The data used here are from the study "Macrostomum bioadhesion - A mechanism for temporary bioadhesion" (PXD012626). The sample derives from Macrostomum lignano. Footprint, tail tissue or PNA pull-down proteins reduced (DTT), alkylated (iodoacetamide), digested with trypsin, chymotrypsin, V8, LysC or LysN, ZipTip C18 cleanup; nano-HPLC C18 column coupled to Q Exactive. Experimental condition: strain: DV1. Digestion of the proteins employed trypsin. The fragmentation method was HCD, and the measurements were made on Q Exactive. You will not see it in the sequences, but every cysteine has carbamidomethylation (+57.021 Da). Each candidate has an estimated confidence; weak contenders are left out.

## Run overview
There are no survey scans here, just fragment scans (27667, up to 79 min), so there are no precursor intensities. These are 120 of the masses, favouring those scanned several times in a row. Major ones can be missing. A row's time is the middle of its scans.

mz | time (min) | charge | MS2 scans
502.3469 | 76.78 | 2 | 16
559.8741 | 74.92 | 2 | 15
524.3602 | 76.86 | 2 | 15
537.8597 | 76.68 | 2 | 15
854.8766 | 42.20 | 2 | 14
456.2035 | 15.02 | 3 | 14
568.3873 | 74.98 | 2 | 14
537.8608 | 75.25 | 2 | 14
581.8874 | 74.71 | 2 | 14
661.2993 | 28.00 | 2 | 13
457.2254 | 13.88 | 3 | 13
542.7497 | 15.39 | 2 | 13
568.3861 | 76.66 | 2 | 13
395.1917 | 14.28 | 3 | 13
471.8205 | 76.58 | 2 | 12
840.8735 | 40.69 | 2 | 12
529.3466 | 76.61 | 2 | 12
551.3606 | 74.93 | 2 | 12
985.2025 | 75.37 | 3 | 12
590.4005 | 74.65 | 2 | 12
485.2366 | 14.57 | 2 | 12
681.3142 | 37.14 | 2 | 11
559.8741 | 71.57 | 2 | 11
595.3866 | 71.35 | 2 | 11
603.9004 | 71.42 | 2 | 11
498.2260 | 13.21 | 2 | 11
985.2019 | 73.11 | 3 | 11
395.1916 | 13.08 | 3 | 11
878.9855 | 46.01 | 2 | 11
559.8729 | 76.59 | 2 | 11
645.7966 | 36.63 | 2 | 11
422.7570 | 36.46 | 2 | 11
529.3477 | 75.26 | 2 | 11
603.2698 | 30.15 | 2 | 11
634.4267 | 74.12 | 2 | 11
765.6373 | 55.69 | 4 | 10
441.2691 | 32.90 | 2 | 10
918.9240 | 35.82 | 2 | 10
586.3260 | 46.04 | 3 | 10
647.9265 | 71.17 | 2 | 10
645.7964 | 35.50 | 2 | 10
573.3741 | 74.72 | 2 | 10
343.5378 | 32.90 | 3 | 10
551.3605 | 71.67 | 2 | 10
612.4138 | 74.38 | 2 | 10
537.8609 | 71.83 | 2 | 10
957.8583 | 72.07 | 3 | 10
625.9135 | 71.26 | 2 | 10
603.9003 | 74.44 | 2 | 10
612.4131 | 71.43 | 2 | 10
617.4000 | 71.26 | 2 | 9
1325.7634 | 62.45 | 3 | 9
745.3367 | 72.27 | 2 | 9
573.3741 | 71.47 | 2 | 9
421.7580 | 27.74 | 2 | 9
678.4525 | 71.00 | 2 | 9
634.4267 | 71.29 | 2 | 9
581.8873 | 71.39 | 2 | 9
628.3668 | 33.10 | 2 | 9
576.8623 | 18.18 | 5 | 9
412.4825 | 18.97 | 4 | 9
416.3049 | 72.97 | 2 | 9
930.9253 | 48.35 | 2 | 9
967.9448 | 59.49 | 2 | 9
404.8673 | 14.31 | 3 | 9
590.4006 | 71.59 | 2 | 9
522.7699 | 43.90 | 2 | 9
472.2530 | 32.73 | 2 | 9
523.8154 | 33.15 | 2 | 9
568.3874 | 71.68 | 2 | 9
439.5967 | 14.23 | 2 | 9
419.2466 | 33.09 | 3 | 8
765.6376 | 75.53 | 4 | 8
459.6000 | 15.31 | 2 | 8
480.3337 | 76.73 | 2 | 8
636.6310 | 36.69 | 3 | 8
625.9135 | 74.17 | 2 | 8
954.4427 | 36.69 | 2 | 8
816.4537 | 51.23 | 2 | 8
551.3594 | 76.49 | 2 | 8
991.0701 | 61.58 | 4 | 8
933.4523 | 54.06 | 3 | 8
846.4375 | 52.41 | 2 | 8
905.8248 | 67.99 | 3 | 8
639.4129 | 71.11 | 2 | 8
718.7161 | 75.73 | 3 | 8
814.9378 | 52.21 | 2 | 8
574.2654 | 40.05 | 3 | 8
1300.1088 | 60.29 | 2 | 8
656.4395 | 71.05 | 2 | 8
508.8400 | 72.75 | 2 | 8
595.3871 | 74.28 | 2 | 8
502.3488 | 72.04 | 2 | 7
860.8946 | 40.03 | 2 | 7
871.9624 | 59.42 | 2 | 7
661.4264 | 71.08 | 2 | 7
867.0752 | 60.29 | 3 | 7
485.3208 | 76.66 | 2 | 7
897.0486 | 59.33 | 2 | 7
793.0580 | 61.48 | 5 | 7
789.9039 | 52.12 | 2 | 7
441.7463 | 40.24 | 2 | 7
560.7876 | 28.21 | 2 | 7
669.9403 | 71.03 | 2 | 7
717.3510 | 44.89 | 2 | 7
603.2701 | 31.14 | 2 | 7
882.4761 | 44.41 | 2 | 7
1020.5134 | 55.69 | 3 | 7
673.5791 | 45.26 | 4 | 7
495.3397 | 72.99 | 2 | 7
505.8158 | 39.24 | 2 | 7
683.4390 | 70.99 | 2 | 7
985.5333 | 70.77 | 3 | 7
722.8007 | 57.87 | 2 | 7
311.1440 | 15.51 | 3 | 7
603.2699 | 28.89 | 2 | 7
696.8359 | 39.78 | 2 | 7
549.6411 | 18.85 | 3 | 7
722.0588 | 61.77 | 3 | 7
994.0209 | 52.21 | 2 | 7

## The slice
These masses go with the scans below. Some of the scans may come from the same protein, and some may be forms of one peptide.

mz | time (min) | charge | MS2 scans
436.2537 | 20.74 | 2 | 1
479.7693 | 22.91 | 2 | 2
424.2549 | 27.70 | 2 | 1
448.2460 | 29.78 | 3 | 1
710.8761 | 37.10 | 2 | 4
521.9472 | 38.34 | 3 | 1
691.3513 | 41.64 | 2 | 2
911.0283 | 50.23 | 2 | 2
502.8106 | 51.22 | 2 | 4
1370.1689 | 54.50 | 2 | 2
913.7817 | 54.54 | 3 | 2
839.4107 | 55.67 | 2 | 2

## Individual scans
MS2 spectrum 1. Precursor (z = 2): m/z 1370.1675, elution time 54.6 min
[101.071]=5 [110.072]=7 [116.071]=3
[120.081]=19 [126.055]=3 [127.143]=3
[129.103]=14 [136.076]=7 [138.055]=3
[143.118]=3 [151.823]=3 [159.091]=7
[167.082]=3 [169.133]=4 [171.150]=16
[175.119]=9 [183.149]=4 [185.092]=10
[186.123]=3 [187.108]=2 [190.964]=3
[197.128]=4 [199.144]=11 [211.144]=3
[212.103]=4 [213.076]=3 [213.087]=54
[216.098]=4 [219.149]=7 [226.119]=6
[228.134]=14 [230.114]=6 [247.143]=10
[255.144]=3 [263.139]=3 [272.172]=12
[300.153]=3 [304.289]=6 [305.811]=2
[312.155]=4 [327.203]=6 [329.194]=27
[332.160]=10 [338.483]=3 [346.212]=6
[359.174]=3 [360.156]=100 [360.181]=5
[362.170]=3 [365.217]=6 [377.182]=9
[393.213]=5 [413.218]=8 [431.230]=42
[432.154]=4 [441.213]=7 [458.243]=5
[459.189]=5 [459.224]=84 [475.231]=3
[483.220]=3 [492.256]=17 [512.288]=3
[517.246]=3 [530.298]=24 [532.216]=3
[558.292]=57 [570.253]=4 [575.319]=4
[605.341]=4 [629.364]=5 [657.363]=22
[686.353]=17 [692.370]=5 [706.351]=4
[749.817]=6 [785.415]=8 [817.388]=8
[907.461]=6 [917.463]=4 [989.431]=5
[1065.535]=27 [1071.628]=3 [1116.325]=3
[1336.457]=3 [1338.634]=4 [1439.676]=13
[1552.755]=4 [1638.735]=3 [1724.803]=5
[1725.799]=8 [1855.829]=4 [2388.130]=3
Fragment annotation: 360.156 -> internal PDF | 459.224 -> internal VPDF | 558.292 -> b5 | 431.230 -> internal IYGP | 329.194 -> y3 | 1065.535 -> y11 | 530.298 -> a5 | 657.363 -> b6 | 120.081 -> immonium F | 686.353 -> internal PDFVVQ | 492.256 -> y4 | 171.150 -> a2 | 1439.676 -> y15 | 272.172 -> y2 | 199.144 -> b2 | 175.119 -> y1 | 1725.799 -> y18 M+1 | 136.076 -> immonium Y | 327.203 -> internal VVQ | 907.461 -> y9 | 346.212 -> internal FVV | 629.364 -> a6 | 101.071 -> immonium Q | 458.243 -> internal VVQM | 1724.803 -> y18 | 692.370 -> y6 | 393.213 -> b4-18 | 605.341 -> y5 | 1338.634 -> y14 | 1552.755 -> y16 | 312.155 -> internal VPD | 1855.829 -> y19 | 216.098 -> internal GTG | 432.154 -> internal QMGD | 255.144 -> y2-17 | 359.174 -> internal VQM | 475.231 -> y4-17 | 362.170 -> internal DFV
Proposed sequence: VVPDFVVQMGDITTGDGTGGTSIYGPR
Confidence: 0.99

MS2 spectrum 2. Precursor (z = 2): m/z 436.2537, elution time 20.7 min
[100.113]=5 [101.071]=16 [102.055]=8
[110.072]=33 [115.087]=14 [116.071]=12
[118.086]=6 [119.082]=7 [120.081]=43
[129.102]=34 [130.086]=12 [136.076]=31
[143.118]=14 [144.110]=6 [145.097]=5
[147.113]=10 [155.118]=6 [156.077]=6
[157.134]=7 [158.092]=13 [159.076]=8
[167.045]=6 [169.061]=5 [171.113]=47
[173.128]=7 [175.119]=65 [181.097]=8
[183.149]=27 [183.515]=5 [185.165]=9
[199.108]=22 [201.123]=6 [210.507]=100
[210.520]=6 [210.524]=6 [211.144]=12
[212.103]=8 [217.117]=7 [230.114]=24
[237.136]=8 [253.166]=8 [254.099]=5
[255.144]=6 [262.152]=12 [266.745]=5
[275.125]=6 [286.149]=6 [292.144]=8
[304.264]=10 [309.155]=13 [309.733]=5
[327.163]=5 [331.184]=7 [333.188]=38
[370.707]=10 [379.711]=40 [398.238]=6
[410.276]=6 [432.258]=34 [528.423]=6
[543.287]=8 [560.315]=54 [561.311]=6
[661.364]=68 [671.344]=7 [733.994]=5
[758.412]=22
Fragment annotation: 661.364 -> y6 | 175.119 -> y1 | 560.315 -> y5 | 379.711 -> y7^2 | 333.188 -> y3 | 432.258 -> y4 | 183.149 -> a2 | 758.412 -> y7 | 101.071 -> immonium Q | 158.092 -> y1-17 | 262.152 -> y2 | 211.144 -> b2 | 370.707 -> y7-18^2 | 543.287 -> y5-17 | 331.184 -> y6^2
Proposed sequence: LPTQVASR
Confidence: 0.99

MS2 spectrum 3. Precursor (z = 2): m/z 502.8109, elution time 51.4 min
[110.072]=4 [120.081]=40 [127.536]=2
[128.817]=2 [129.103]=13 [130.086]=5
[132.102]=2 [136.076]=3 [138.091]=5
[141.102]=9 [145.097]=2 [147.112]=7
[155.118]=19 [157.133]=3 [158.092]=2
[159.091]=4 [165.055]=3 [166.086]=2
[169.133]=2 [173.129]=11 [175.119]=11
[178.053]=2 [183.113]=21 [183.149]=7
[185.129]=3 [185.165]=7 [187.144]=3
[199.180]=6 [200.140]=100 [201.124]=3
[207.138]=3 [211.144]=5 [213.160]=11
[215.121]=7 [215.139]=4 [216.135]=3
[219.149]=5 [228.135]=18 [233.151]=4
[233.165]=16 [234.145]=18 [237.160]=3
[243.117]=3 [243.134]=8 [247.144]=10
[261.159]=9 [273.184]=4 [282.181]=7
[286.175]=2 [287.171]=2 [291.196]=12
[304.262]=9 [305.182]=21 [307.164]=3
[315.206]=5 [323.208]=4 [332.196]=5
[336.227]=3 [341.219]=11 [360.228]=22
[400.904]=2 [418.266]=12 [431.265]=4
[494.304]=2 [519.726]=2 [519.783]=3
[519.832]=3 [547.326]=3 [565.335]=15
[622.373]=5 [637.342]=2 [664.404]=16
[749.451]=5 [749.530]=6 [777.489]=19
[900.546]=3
Fragment annotation: 200.140 -> a2 | 120.081 -> immonium F | 360.228 -> internal LVF | 305.182 -> y3 | 777.489 -> y7 | 234.145 -> y2 | 228.135 -> b2 | 233.165 -> internal FL-28 | 664.404 -> y6 | 565.335 -> y5 | 129.103 -> y1-18 | 418.266 -> y4 | 341.219 -> b3 | 213.160 -> internal LV | 247.144 -> internal VF | 261.159 -> internal FL | 147.112 -> y1 | 185.165 -> internal LV-28 | 332.196 -> internal FLA | 219.149 -> internal VF-28 | 130.086 -> y1-17 | 431.265 -> internal VFLA | 323.208 -> b3-18 | 157.133 -> internal LA-28 | 185.129 -> internal LA | 547.326 -> y5-18 | 201.124 -> y4-17^2 | 216.135 -> y2-18 | 287.171 -> y3-18
Proposed sequence: NLLVFLASK
Confidence: 0.99

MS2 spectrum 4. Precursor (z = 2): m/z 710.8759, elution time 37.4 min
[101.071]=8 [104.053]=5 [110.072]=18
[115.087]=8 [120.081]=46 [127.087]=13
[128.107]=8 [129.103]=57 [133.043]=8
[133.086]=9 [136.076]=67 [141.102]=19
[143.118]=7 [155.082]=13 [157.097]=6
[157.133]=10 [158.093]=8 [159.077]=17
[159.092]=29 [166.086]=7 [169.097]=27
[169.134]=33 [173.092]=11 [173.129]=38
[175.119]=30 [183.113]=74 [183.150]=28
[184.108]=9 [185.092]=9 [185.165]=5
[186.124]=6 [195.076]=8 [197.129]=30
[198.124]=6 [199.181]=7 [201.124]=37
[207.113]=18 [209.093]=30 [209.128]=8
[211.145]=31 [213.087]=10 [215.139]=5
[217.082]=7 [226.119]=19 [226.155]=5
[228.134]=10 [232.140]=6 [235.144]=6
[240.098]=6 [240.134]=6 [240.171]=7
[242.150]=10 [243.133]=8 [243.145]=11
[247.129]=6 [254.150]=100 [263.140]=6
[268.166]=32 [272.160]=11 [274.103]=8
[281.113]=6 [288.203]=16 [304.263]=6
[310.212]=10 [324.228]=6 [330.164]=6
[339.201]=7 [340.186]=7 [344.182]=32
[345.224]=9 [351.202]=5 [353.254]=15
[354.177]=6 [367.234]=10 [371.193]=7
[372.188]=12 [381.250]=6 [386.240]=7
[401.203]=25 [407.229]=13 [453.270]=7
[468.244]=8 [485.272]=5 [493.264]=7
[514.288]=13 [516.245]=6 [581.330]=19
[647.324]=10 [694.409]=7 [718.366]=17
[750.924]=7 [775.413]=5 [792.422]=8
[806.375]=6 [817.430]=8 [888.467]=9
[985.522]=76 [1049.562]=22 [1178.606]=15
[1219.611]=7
Fragment annotation: 254.150 -> b3-18 | 985.522 -> y9 | 183.113 -> b2-18 | 136.076 -> immonium Y | 173.129 -> a2 | 201.124 -> b2 | 268.166 -> internal PAV | 175.119 -> y1 | 159.092 -> immonium W | 718.366 -> y6 | 272.160 -> b3 | 242.150 -> internal AVA | 647.324 -> y5 | 888.467 -> y8 | 101.071 -> immonium Q | 817.430 -> y7 | 158.093 -> y1-17 | 493.264 -> y9^2 | 1219.611 -> y11 | 339.201 -> internal PAVA
Proposed sequence: VTAYPAVASAWQR isolated at M+1
Confidence: 0.99

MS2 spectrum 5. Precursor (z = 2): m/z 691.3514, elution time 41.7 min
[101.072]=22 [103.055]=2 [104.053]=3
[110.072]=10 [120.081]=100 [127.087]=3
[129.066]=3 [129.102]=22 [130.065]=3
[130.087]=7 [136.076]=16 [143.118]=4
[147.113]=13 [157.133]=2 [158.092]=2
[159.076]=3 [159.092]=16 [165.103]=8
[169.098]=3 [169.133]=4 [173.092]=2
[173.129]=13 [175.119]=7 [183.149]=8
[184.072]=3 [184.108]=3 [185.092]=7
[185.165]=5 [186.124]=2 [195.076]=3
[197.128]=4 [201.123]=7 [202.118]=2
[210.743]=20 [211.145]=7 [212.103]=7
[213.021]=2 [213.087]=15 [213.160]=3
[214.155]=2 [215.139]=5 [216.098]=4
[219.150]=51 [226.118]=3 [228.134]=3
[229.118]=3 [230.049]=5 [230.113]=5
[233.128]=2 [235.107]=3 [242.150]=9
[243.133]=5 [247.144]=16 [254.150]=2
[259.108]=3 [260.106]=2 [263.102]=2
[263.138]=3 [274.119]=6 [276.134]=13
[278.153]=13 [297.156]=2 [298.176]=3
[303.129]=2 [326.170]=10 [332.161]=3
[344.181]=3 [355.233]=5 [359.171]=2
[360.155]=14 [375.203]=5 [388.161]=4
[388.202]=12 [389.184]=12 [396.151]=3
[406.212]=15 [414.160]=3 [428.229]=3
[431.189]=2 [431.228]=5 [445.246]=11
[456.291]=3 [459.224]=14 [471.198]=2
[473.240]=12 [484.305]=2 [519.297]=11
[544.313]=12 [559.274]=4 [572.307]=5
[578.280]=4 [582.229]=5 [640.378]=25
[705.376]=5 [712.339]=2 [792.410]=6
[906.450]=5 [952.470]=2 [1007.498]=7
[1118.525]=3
Fragment annotation: 120.081 -> immonium F | 219.150 -> a2 | 129.102 -> y1-18 | 101.072 -> immonium Q | 159.092 -> immonium W | 247.144 -> b2 | 406.212 -> y3 | 459.224 -> b4-17 | 278.153 -> y2 | 147.113 -> y1 | 388.202 -> y3-18 | 389.184 -> y3-17 | 519.297 -> y4 | 1007.498 -> y8 | 130.087 -> y1-17 | 792.410 -> y6 | 705.376 -> y5 | 906.450 -> y7 | 375.203 -> b3 | 388.161 -> internal NSW | 559.274 -> y9-18^2 | 1118.525 -> y9-17 | 428.229 -> internal WIQ | 104.053 -> immonium M | 431.189 -> internal QTNS | 303.129 -> internal TNS
Proposed sequence: VFQTNSWIQMK
Confidence: 0.99

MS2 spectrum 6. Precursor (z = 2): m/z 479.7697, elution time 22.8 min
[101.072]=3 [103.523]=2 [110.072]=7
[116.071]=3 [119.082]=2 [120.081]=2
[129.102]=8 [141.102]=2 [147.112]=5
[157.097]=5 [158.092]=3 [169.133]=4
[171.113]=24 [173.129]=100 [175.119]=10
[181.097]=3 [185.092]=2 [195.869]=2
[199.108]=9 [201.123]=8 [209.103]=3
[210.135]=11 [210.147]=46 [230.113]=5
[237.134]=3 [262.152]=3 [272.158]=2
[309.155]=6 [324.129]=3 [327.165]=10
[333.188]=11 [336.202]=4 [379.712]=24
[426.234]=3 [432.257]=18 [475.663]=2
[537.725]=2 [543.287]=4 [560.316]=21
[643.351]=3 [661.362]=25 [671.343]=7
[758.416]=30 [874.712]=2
Against scan 2, this peptide measures about 87.03 Da heavier. The peaks in common include scan 2's y1, y2, y3, y4, y5, y6, y7 and y7^2.
Fragment annotation: 173.129 -> a2 | 758.416 -> y7 | 661.362 -> y6 | 171.113 -> internal VA | 379.712 -> y7^2 | 560.316 -> y5 | 432.257 -> y4 | 333.188 -> y3 | 175.119 -> y1 | 327.165 -> internal PTQ | 199.108 -> internal PT | 201.123 -> b2 | 309.155 -> internal PTQ-18 | 230.113 -> internal TQ | 543.287 -> y5-17 | 158.092 -> y1-17 | 262.152 -> y2 | 181.097 -> internal PT-18 | 643.351 -> y6-18 | 101.072 -> immonium Q | 426.234 -> internal PTQV
Proposed sequence: SLPTQVASR
Confidence: 0.99

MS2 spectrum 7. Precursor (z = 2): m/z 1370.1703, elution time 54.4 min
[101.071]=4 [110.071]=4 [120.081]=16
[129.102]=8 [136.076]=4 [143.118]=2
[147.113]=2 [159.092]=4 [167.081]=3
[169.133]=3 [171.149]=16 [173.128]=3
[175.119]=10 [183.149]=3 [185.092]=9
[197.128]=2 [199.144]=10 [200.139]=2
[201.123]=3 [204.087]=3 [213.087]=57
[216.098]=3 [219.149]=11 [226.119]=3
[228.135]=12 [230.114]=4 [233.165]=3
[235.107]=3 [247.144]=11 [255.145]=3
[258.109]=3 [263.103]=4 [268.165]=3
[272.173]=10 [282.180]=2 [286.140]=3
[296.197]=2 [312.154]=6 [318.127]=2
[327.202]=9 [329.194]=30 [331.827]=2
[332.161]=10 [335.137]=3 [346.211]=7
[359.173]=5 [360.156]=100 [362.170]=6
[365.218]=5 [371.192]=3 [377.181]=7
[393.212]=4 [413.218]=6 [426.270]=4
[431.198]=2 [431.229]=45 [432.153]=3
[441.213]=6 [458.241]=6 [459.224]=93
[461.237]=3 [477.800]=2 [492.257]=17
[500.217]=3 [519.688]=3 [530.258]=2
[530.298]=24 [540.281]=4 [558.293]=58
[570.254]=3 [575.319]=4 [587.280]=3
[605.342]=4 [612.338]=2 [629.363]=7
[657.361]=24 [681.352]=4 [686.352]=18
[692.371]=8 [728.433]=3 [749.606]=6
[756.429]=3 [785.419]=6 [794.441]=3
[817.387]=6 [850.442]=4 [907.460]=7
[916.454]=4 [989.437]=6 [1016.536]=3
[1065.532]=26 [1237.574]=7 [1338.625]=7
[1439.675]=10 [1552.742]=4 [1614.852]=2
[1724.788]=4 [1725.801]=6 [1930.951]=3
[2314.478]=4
The same precursor as scan 1 and at about the same time. The peaks in common include scan 1's y3, y4, y5, y6, y9, y11, y14 and y15.
Fragment annotation: 360.156 -> internal PDF | 459.224 -> internal VPDF | 558.293 -> b5 | 431.229 -> internal IYGP | 329.194 -> y3 | 1065.532 -> y11 | 657.361 -> b6 | 530.298 -> a5 | 686.352 -> internal PDFVVQ | 492.257 -> y4 | 171.149 -> a2 | 120.081 -> immonium F | 199.144 -> b2 | 1439.675 -> y15 | 175.119 -> y1 | 272.173 -> y2 | 327.202 -> internal VVQ | 692.371 -> y6 | 1237.574 -> y13 | 907.460 -> y9 | 1338.625 -> y14 | 629.363 -> a6 | 346.211 -> internal FVV | 458.241 -> internal VVQM | 312.154 -> internal VPD | 362.170 -> internal DFV | 359.173 -> internal VQM | 605.342 -> y5 | 101.071 -> immonium Q | 540.281 -> b5-18 | 136.076 -> immonium Y | 393.212 -> b4-18 | 850.442 -> y8 | 432.153 -> internal QMGD | 756.429 -> b7 | 216.098 -> internal GTG | 461.237 -> internal DFVV | 728.433 -> a7 | 286.140 -> internal GDI | 255.145 -> y2-17 | 296.197 -> b3
Proposed sequence: VVPDFVVQMGDITTGDGTGGTSIYGPR
Confidence: 0.99

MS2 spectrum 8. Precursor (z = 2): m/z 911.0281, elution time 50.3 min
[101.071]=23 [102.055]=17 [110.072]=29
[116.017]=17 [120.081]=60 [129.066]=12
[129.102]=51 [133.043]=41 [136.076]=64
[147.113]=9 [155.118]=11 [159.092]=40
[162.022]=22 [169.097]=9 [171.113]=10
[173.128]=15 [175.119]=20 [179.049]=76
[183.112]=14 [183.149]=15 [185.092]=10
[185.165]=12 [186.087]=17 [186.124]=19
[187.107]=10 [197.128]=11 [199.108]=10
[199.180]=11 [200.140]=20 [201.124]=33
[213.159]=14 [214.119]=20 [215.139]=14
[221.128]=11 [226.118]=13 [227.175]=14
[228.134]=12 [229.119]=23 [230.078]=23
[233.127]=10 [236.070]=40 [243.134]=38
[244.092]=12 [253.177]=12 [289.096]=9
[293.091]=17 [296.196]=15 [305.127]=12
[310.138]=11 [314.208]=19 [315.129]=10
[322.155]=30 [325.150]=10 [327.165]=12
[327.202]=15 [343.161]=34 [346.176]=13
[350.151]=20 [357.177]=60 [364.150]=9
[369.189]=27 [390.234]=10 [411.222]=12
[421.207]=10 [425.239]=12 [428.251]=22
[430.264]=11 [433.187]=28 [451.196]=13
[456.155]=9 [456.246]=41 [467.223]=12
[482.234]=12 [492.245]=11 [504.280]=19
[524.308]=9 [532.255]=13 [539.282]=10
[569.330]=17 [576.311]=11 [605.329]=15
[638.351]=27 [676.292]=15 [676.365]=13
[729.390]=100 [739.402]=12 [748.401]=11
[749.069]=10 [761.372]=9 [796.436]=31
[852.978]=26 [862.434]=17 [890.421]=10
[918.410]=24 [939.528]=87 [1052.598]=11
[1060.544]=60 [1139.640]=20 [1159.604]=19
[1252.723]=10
Fragment annotation: 729.390 -> y7 | 939.528 -> y9 | 357.177 -> b3 | 129.102 -> y1-18 | 456.246 -> b4 | 243.134 -> b2 | 343.161 -> internal ENV | 101.071 -> immonium Q | 428.251 -> a4 | 1139.640 -> y11 | 504.280 -> y5 | 314.208 -> internal LIS | 102.055 -> immonium E | 569.330 -> b5 | 327.202 -> internal NVL | 296.196 -> internal LIS-18 | 215.139 -> a2 | 482.234 -> internal PQGAQ | 1252.723 -> y12 | 325.150 -> internal ENV-18 | 147.113 -> y1
Proposed sequence: LENVLISIPLPQGAQTK
Confidence: 0.99
Likely co-fragmented peptide: WYTVLVPTQSAWTAAK, 2+, precursor 911.49. Ions: 350.151 -> b2 | 390.234 -> y4 | 451.196 -> b3 | 576.311 -> y5 | 1060.544 -> y10 | 1159.604 -> y11

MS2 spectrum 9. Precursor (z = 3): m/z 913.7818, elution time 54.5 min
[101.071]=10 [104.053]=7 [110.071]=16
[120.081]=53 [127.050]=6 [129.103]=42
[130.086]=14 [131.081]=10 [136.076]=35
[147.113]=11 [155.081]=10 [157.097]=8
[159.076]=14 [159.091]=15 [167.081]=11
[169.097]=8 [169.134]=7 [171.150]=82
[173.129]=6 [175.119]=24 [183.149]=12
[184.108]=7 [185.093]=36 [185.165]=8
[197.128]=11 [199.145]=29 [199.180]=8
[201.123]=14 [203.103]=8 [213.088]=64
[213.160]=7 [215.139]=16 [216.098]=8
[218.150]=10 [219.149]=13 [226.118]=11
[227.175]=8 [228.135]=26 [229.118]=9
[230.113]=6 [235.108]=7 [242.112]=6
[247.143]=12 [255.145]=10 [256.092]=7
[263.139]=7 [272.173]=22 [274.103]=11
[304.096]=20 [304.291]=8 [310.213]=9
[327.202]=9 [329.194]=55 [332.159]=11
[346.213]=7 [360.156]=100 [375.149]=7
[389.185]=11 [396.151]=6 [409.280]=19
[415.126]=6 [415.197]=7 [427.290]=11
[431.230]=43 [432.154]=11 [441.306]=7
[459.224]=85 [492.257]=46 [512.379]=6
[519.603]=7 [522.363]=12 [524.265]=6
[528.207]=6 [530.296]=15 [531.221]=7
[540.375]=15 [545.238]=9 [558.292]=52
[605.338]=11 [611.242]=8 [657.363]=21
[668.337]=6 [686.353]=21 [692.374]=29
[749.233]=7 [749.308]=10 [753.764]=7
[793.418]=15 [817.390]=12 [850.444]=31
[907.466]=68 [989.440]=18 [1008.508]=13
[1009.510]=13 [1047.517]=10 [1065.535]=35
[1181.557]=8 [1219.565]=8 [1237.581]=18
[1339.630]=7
Same neutral mass as scan 7, in a different charge state and at about the same time. Shared peaks include scan 7's y3, y4, y5, y6, y8, y9, y11 and y13.
Fragment annotation: 360.156 -> internal PDF | 459.224 -> internal VPDF | 171.150 -> a2 | 907.466 -> y9 | 329.194 -> y3 | 120.081 -> immonium F | 558.292 -> b5 | 492.257 -> y4 | 431.230 -> internal IYGP | 136.076 -> immonium Y | 1065.535 -> y11 | 850.444 -> y8 | 692.374 -> y6 | 199.145 -> b2 | 175.119 -> y1 | 272.173 -> y2 | 686.353 -> internal PDFVVQ | 657.363 -> b6 | 304.096 -> internal MGD | 1237.581 -> y13 | 530.296 -> a5 | 793.418 -> y7 | 1008.508 -> y10 | 1009.510 -> y10 M+1 | 605.338 -> y5 | 432.154 -> internal QMGD | 274.103 -> internal TGD | 1047.517 -> y11-18 | 255.145 -> y2-17 | 101.071 -> immonium Q | 327.202 -> internal VVQ | 216.098 -> internal GTG | 1219.565 -> y13-18 | 104.053 -> immonium M | 375.149 -> internal TTGD | 346.213 -> internal FVV | 256.092 -> internal TGD-18 | 524.265 -> y11-18^2
Proposed sequence: VVPDFVVQMGDITTGDGTGGTSIYGPR
Confidence: 0.99

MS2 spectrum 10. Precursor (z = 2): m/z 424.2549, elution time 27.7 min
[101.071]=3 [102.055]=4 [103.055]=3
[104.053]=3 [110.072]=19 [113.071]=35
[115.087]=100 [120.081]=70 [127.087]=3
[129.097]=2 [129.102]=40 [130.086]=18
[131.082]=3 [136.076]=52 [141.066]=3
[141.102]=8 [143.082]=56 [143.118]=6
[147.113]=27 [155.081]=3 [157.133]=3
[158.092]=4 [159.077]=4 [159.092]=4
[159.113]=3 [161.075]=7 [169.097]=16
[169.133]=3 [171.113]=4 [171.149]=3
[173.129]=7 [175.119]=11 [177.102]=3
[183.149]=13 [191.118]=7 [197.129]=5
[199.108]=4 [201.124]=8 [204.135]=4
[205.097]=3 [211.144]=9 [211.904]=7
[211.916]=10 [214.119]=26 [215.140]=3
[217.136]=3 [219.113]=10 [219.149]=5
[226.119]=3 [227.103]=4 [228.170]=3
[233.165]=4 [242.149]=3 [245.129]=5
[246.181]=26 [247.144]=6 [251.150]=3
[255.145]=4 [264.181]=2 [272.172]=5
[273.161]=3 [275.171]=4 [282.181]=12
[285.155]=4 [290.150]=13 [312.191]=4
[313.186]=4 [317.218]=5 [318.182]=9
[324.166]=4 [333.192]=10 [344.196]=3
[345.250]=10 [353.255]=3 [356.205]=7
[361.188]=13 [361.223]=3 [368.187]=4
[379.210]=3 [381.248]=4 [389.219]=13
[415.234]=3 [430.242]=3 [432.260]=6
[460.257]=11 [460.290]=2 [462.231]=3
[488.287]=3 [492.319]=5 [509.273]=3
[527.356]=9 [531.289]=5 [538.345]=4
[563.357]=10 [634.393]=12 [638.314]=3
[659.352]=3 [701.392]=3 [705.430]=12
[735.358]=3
Fragment annotation: 115.087 -> a2 | 120.081 -> immonium F | 143.082 -> b2 | 129.102 -> y1-18 | 147.113 -> y1 | 214.119 -> b3 | 246.181 -> y2 | 130.086 -> y1-17 | 389.219 -> internal AAFV | 290.150 -> internal AAF | 361.188 -> internal AAAF | 282.181 -> y5^2 | 634.393 -> y6 | 705.430 -> y7 | 563.357 -> y5 | 219.113 -> internal AF | 345.250 -> y3 | 318.182 -> internal AFV | 191.118 -> internal AF-28 | 247.144 -> internal FV | 492.319 -> y4 | 219.149 -> internal FV-28 | 285.155 -> b4 | 228.170 -> y2-18 | 701.392 -> b8
Proposed sequence: AAAAAFVVK
Confidence: 0.99

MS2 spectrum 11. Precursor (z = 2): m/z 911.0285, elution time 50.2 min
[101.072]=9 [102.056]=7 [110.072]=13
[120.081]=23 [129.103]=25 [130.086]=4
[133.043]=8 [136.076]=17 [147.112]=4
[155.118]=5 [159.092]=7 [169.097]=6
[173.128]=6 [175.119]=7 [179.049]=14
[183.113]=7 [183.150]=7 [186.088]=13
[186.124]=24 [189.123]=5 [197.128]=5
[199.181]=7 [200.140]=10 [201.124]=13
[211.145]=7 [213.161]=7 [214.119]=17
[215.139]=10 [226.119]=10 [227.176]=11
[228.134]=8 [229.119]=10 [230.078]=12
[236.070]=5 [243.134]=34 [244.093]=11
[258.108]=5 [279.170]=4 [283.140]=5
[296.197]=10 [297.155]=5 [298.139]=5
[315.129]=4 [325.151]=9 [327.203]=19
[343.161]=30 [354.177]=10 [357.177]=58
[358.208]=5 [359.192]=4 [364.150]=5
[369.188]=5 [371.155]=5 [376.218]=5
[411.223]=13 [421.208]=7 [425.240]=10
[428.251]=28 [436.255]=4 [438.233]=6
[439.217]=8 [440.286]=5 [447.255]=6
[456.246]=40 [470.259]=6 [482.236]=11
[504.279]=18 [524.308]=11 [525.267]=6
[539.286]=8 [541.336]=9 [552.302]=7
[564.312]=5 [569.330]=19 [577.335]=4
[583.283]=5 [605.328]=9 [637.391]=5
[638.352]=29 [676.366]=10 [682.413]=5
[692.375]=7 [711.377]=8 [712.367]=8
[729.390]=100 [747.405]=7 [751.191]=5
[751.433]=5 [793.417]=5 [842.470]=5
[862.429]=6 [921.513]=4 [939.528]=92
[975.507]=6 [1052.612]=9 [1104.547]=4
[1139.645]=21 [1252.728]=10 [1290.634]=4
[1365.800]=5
The same precursor as scan 8 and at about the same time. The peaks in common include scan 8's b4, b5, y1, y5, y7, y9, y11 and y12.
Fragment annotation: 729.390 -> y7 | 939.528 -> y9 | 357.177 -> b3 | 456.246 -> b4 | 243.134 -> b2 | 343.161 -> internal ENV | 428.251 -> a4 | 129.103 -> y1-18 | 186.124 -> internal NV-28 | 1139.645 -> y11 | 327.203 -> internal NVL | 569.330 -> b5 | 504.279 -> y5 | 214.119 -> internal NV | 201.124 -> internal IS | 186.088 -> internal QG | 227.176 -> internal LI | 482.236 -> internal PQGAQ | 244.093 -> internal EN | 226.119 -> internal PQ | 1252.728 -> y12 | 215.139 -> a2 | 354.177 -> internal PQGA | 1052.612 -> y10 | 325.151 -> internal ENV-18 | 101.072 -> immonium Q | 541.336 -> a5 | 439.217 -> b4-17 | 711.377 -> y7-18 | 712.367 -> y7-17 | 552.302 -> b5-17 | 199.181 -> internal LI-28 | 211.145 -> internal IP | 213.161 -> internal VL | 102.056 -> immonium E | 183.150 -> internal IP-28 | 183.113 -> internal IS-18 | 438.233 -> b4-18 | 173.128 -> internal IS-28 | 447.255 -> y4 | 440.286 -> internal NVLI | 842.470 -> y8 | 751.433 -> b7-18 | 376.218 -> y3 | 564.312 -> internal PLPQGA | 682.413 -> b6 | 583.283 -> internal PQGAQT | 1365.800 -> y13 | 358.208 -> y3-18 | 283.140 -> internal PQG | 147.112 -> y1 | 436.255 -> internal PLPQ | 921.513 -> y9-18 | 130.086 -> y1-17 | 359.192 -> y3-17
Proposed sequence: LENVLISIPLPQGAQTK
Confidence: 0.99

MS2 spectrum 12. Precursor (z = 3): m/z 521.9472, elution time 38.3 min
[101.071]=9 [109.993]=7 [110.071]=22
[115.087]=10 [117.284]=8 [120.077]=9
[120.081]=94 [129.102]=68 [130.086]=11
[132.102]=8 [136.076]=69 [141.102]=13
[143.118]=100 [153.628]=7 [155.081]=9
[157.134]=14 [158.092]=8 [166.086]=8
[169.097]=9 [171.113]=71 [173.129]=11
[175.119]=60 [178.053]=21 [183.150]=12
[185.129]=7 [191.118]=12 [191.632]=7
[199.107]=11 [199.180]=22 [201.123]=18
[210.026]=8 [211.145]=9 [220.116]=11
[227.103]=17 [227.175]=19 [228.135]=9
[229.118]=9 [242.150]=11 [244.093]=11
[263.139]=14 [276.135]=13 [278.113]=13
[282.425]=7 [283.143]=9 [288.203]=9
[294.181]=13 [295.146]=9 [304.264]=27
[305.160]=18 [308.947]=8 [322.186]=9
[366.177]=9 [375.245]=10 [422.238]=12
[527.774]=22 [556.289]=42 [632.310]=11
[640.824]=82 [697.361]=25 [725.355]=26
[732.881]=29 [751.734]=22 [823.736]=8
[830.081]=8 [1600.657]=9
Fragment annotation: 143.118 -> a2 | 120.081 -> immonium F | 640.824 -> y10^2 | 171.113 -> b2 | 136.076 -> immonium Y | 175.119 -> y1 | 556.289 -> y4 | 732.881 -> y12^2 | 725.355 -> internal PERLND | 697.361 -> y11^2 | 527.774 -> y8^2 | 305.160 -> y2-17 | 227.103 -> internal PE | 157.134 -> internal AL-28 | 183.150 -> internal LP-28 | 199.107 -> internal PE-28 | 632.310 -> y10-17^2 | 322.186 -> y2 | 211.145 -> internal LP | 228.135 -> internal LN | 158.092 -> y1-17 | 185.129 -> internal AL
Proposed sequence: VALPERLNDAYFR
Confidence: 0.98

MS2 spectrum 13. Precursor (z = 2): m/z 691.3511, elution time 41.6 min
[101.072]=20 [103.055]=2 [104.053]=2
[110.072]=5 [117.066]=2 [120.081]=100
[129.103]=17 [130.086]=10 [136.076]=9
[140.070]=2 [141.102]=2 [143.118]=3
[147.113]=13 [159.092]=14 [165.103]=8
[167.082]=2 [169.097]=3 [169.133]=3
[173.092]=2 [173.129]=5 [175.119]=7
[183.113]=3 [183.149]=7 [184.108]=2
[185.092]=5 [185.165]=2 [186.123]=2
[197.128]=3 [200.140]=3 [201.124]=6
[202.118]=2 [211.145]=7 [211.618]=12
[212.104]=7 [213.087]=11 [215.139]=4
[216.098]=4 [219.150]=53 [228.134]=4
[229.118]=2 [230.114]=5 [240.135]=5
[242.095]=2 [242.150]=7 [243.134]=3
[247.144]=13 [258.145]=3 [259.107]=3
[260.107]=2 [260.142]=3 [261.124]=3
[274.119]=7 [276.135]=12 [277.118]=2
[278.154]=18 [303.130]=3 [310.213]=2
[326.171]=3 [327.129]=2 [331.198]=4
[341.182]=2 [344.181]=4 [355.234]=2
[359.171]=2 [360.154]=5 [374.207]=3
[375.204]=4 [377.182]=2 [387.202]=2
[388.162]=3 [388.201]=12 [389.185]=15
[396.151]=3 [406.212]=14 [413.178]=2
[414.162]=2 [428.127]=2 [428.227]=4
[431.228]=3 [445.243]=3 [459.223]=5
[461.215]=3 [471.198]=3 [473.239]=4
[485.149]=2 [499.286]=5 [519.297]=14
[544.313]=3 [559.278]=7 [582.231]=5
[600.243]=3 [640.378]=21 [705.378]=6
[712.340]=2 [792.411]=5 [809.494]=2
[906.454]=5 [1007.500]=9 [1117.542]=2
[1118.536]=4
Same precursor as scan 5 and at about the same time. The peaks in common include that scan's y1, y2, y3, y4, y5, y6, y7 and y8.
Fragment annotation: 120.081 -> immonium F | 219.150 -> a2 | 101.072 -> immonium Q | 278.154 -> y2 | 129.103 -> y1-18 | 389.185 -> y3-17 | 406.212 -> y3 | 519.297 -> y4 | 159.092 -> immonium W | 147.113 -> y1 | 247.144 -> b2 | 388.201 -> y3-18 | 276.135 -> internal FQ | 130.086 -> y1-17 | 1007.500 -> y8 | 274.119 -> internal SW | 212.104 -> internal QT-18 | 242.150 -> internal IQ | 559.278 -> y9-18^2 | 705.378 -> y5 | 906.454 -> y7 | 792.411 -> y6 | 230.114 -> internal QT | 459.223 -> b4-17 | 375.204 -> b3 | 428.227 -> internal WIQ | 1118.536 -> y9-17 | 216.098 -> internal TN | 261.124 -> y2-17 | 388.162 -> internal NSW | 303.130 -> internal TNS | 260.142 -> y2-18 | 104.053 -> immonium M | 359.171 -> internal FQT-18 | 377.182 -> internal FQT | 260.107 -> internal QM | 387.202 -> internal SWI | 1117.542 -> y9-18 | 202.118 -> internal QT-28
Proposed sequence: VFQTNSWIQMK
Confidence: 0.99

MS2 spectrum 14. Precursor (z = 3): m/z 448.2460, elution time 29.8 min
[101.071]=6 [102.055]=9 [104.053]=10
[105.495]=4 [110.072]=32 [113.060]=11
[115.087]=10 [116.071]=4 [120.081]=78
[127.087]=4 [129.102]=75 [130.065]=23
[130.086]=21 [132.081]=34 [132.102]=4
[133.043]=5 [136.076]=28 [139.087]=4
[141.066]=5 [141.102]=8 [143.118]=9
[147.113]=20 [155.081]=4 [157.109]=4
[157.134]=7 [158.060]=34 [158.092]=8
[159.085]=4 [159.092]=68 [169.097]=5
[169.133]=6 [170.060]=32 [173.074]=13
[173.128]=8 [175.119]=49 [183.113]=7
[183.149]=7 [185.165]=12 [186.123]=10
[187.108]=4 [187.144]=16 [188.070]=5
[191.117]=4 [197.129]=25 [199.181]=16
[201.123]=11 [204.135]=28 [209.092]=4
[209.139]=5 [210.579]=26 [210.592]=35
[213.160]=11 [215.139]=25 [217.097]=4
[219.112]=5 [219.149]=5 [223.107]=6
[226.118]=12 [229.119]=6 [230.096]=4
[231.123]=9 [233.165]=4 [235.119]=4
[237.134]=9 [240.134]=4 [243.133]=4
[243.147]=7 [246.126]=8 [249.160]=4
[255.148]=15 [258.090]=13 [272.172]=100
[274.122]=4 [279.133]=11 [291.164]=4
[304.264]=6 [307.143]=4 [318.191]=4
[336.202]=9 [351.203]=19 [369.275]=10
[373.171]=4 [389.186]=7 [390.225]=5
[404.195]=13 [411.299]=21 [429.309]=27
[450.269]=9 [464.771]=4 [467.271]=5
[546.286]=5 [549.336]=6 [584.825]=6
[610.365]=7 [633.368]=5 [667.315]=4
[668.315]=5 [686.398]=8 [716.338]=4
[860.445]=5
Fragment annotation: 272.172 -> a2 | 120.081 -> immonium F | 129.102 -> y1-18 | 159.092 -> immonium W | 110.072 -> immonium H | 204.135 -> y2 | 130.086 -> y1-17 | 147.113 -> y1 | 351.203 -> y3 | 186.123 -> y2-18 | 450.269 -> y4 | 336.202 -> internal HVV | 686.398 -> y6 | 389.186 -> b6-17^2 | 549.336 -> y5 | 464.771 -> y8^2 | 187.108 -> y2-17
Proposed sequence: WLDNKHVVFGK
Confidence: 0.95

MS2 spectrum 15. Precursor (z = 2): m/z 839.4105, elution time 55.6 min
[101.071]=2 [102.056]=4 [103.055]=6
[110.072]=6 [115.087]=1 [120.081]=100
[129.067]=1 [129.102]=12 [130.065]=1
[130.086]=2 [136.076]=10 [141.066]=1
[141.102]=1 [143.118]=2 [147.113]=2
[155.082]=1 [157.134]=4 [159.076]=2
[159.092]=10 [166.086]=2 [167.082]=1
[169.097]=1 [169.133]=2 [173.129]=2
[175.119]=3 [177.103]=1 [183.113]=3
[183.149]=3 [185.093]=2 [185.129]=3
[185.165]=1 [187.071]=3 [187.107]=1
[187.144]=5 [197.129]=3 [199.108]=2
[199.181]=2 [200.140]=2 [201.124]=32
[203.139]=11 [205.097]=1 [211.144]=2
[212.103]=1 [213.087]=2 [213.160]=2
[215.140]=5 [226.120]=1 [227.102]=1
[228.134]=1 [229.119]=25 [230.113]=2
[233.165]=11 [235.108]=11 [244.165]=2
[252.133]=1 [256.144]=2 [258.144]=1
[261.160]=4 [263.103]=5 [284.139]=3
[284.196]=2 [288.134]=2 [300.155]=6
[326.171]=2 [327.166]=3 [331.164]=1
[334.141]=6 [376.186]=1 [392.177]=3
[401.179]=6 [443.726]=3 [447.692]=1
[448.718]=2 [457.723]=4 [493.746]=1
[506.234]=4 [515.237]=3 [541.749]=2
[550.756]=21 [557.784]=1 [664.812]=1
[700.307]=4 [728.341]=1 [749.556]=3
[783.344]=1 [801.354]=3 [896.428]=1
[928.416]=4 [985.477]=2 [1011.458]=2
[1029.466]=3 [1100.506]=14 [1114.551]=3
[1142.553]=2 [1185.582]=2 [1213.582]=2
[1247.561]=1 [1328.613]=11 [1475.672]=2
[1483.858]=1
Fragment annotation: -
Proposed sequence: not identified

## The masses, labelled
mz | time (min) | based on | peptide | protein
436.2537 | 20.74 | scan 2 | LPTQVASR | Large ribosomal subunit protein eL6 (A0A267FNM9)
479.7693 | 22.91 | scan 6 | SLPTQVASR | Large ribosomal subunit protein eL6 (A0A267FNM9)
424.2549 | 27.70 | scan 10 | AAAAAFVVK | Large ribosomal subunit protein eL6 (A0A267FNM9)
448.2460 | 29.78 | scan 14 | WLDNKHVVFGK | Peptidyl-prolyl cis-trans isomerase (A0A1I8HZ02)
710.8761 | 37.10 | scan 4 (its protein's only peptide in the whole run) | VTAYPAVASAWQR isolated at M+1 | Uncharacterized protein (A0A267GMY4) (rests on one peptide)
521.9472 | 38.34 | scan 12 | VALPERLNDAYFR | Large ribosomal subunit protein eL6 (A0A267FNM9)
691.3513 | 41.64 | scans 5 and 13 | VFQTNSWIQMK | Coatomer subunit delta (A0A1I8HA26)
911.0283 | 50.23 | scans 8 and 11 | LENVLISIPLPQGAQTK | Coatomer subunit delta (A0A1I8HA26)
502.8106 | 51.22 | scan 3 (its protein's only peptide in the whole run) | NLLVFLASK | Uncharacterized protein (A0A267EVE7) (rests on one peptide)
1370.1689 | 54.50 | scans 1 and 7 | VVPDFVVQMGDITTGDGTGGTSIYGPR | Peptidyl-prolyl cis-trans isomerase (A0A1I8HZ02)
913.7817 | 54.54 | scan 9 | VVPDFVVQMGDITTGDGTGGTSIYGPR | Peptidyl-prolyl cis-trans isomerase (A0A1I8HZ02)
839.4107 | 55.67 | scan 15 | unknown | -

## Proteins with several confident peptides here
- Scans 1, 7, 9 and 14: 2 peptides of Peptidyl-prolyl cis-trans isomerase (A0A1I8HZ02). These scans cover residues 94-120 and 159-169 of its 228 residues.
- Scans 2, 6, 10 and 12: 4 peptides of Large ribosomal subunit protein eL6 (BOX15_Mlig004575g4, A0A267FNM9). These scans cover residues 65-73, 93-101 and 184-196 of its 273 residues.
- Scans 5, 8, 11 and 13: 2 peptides of Coatomer subunit delta (A0A1I8HA26). These scans cover residues 3509-3519 and 3577-3593 of its 4135 residues.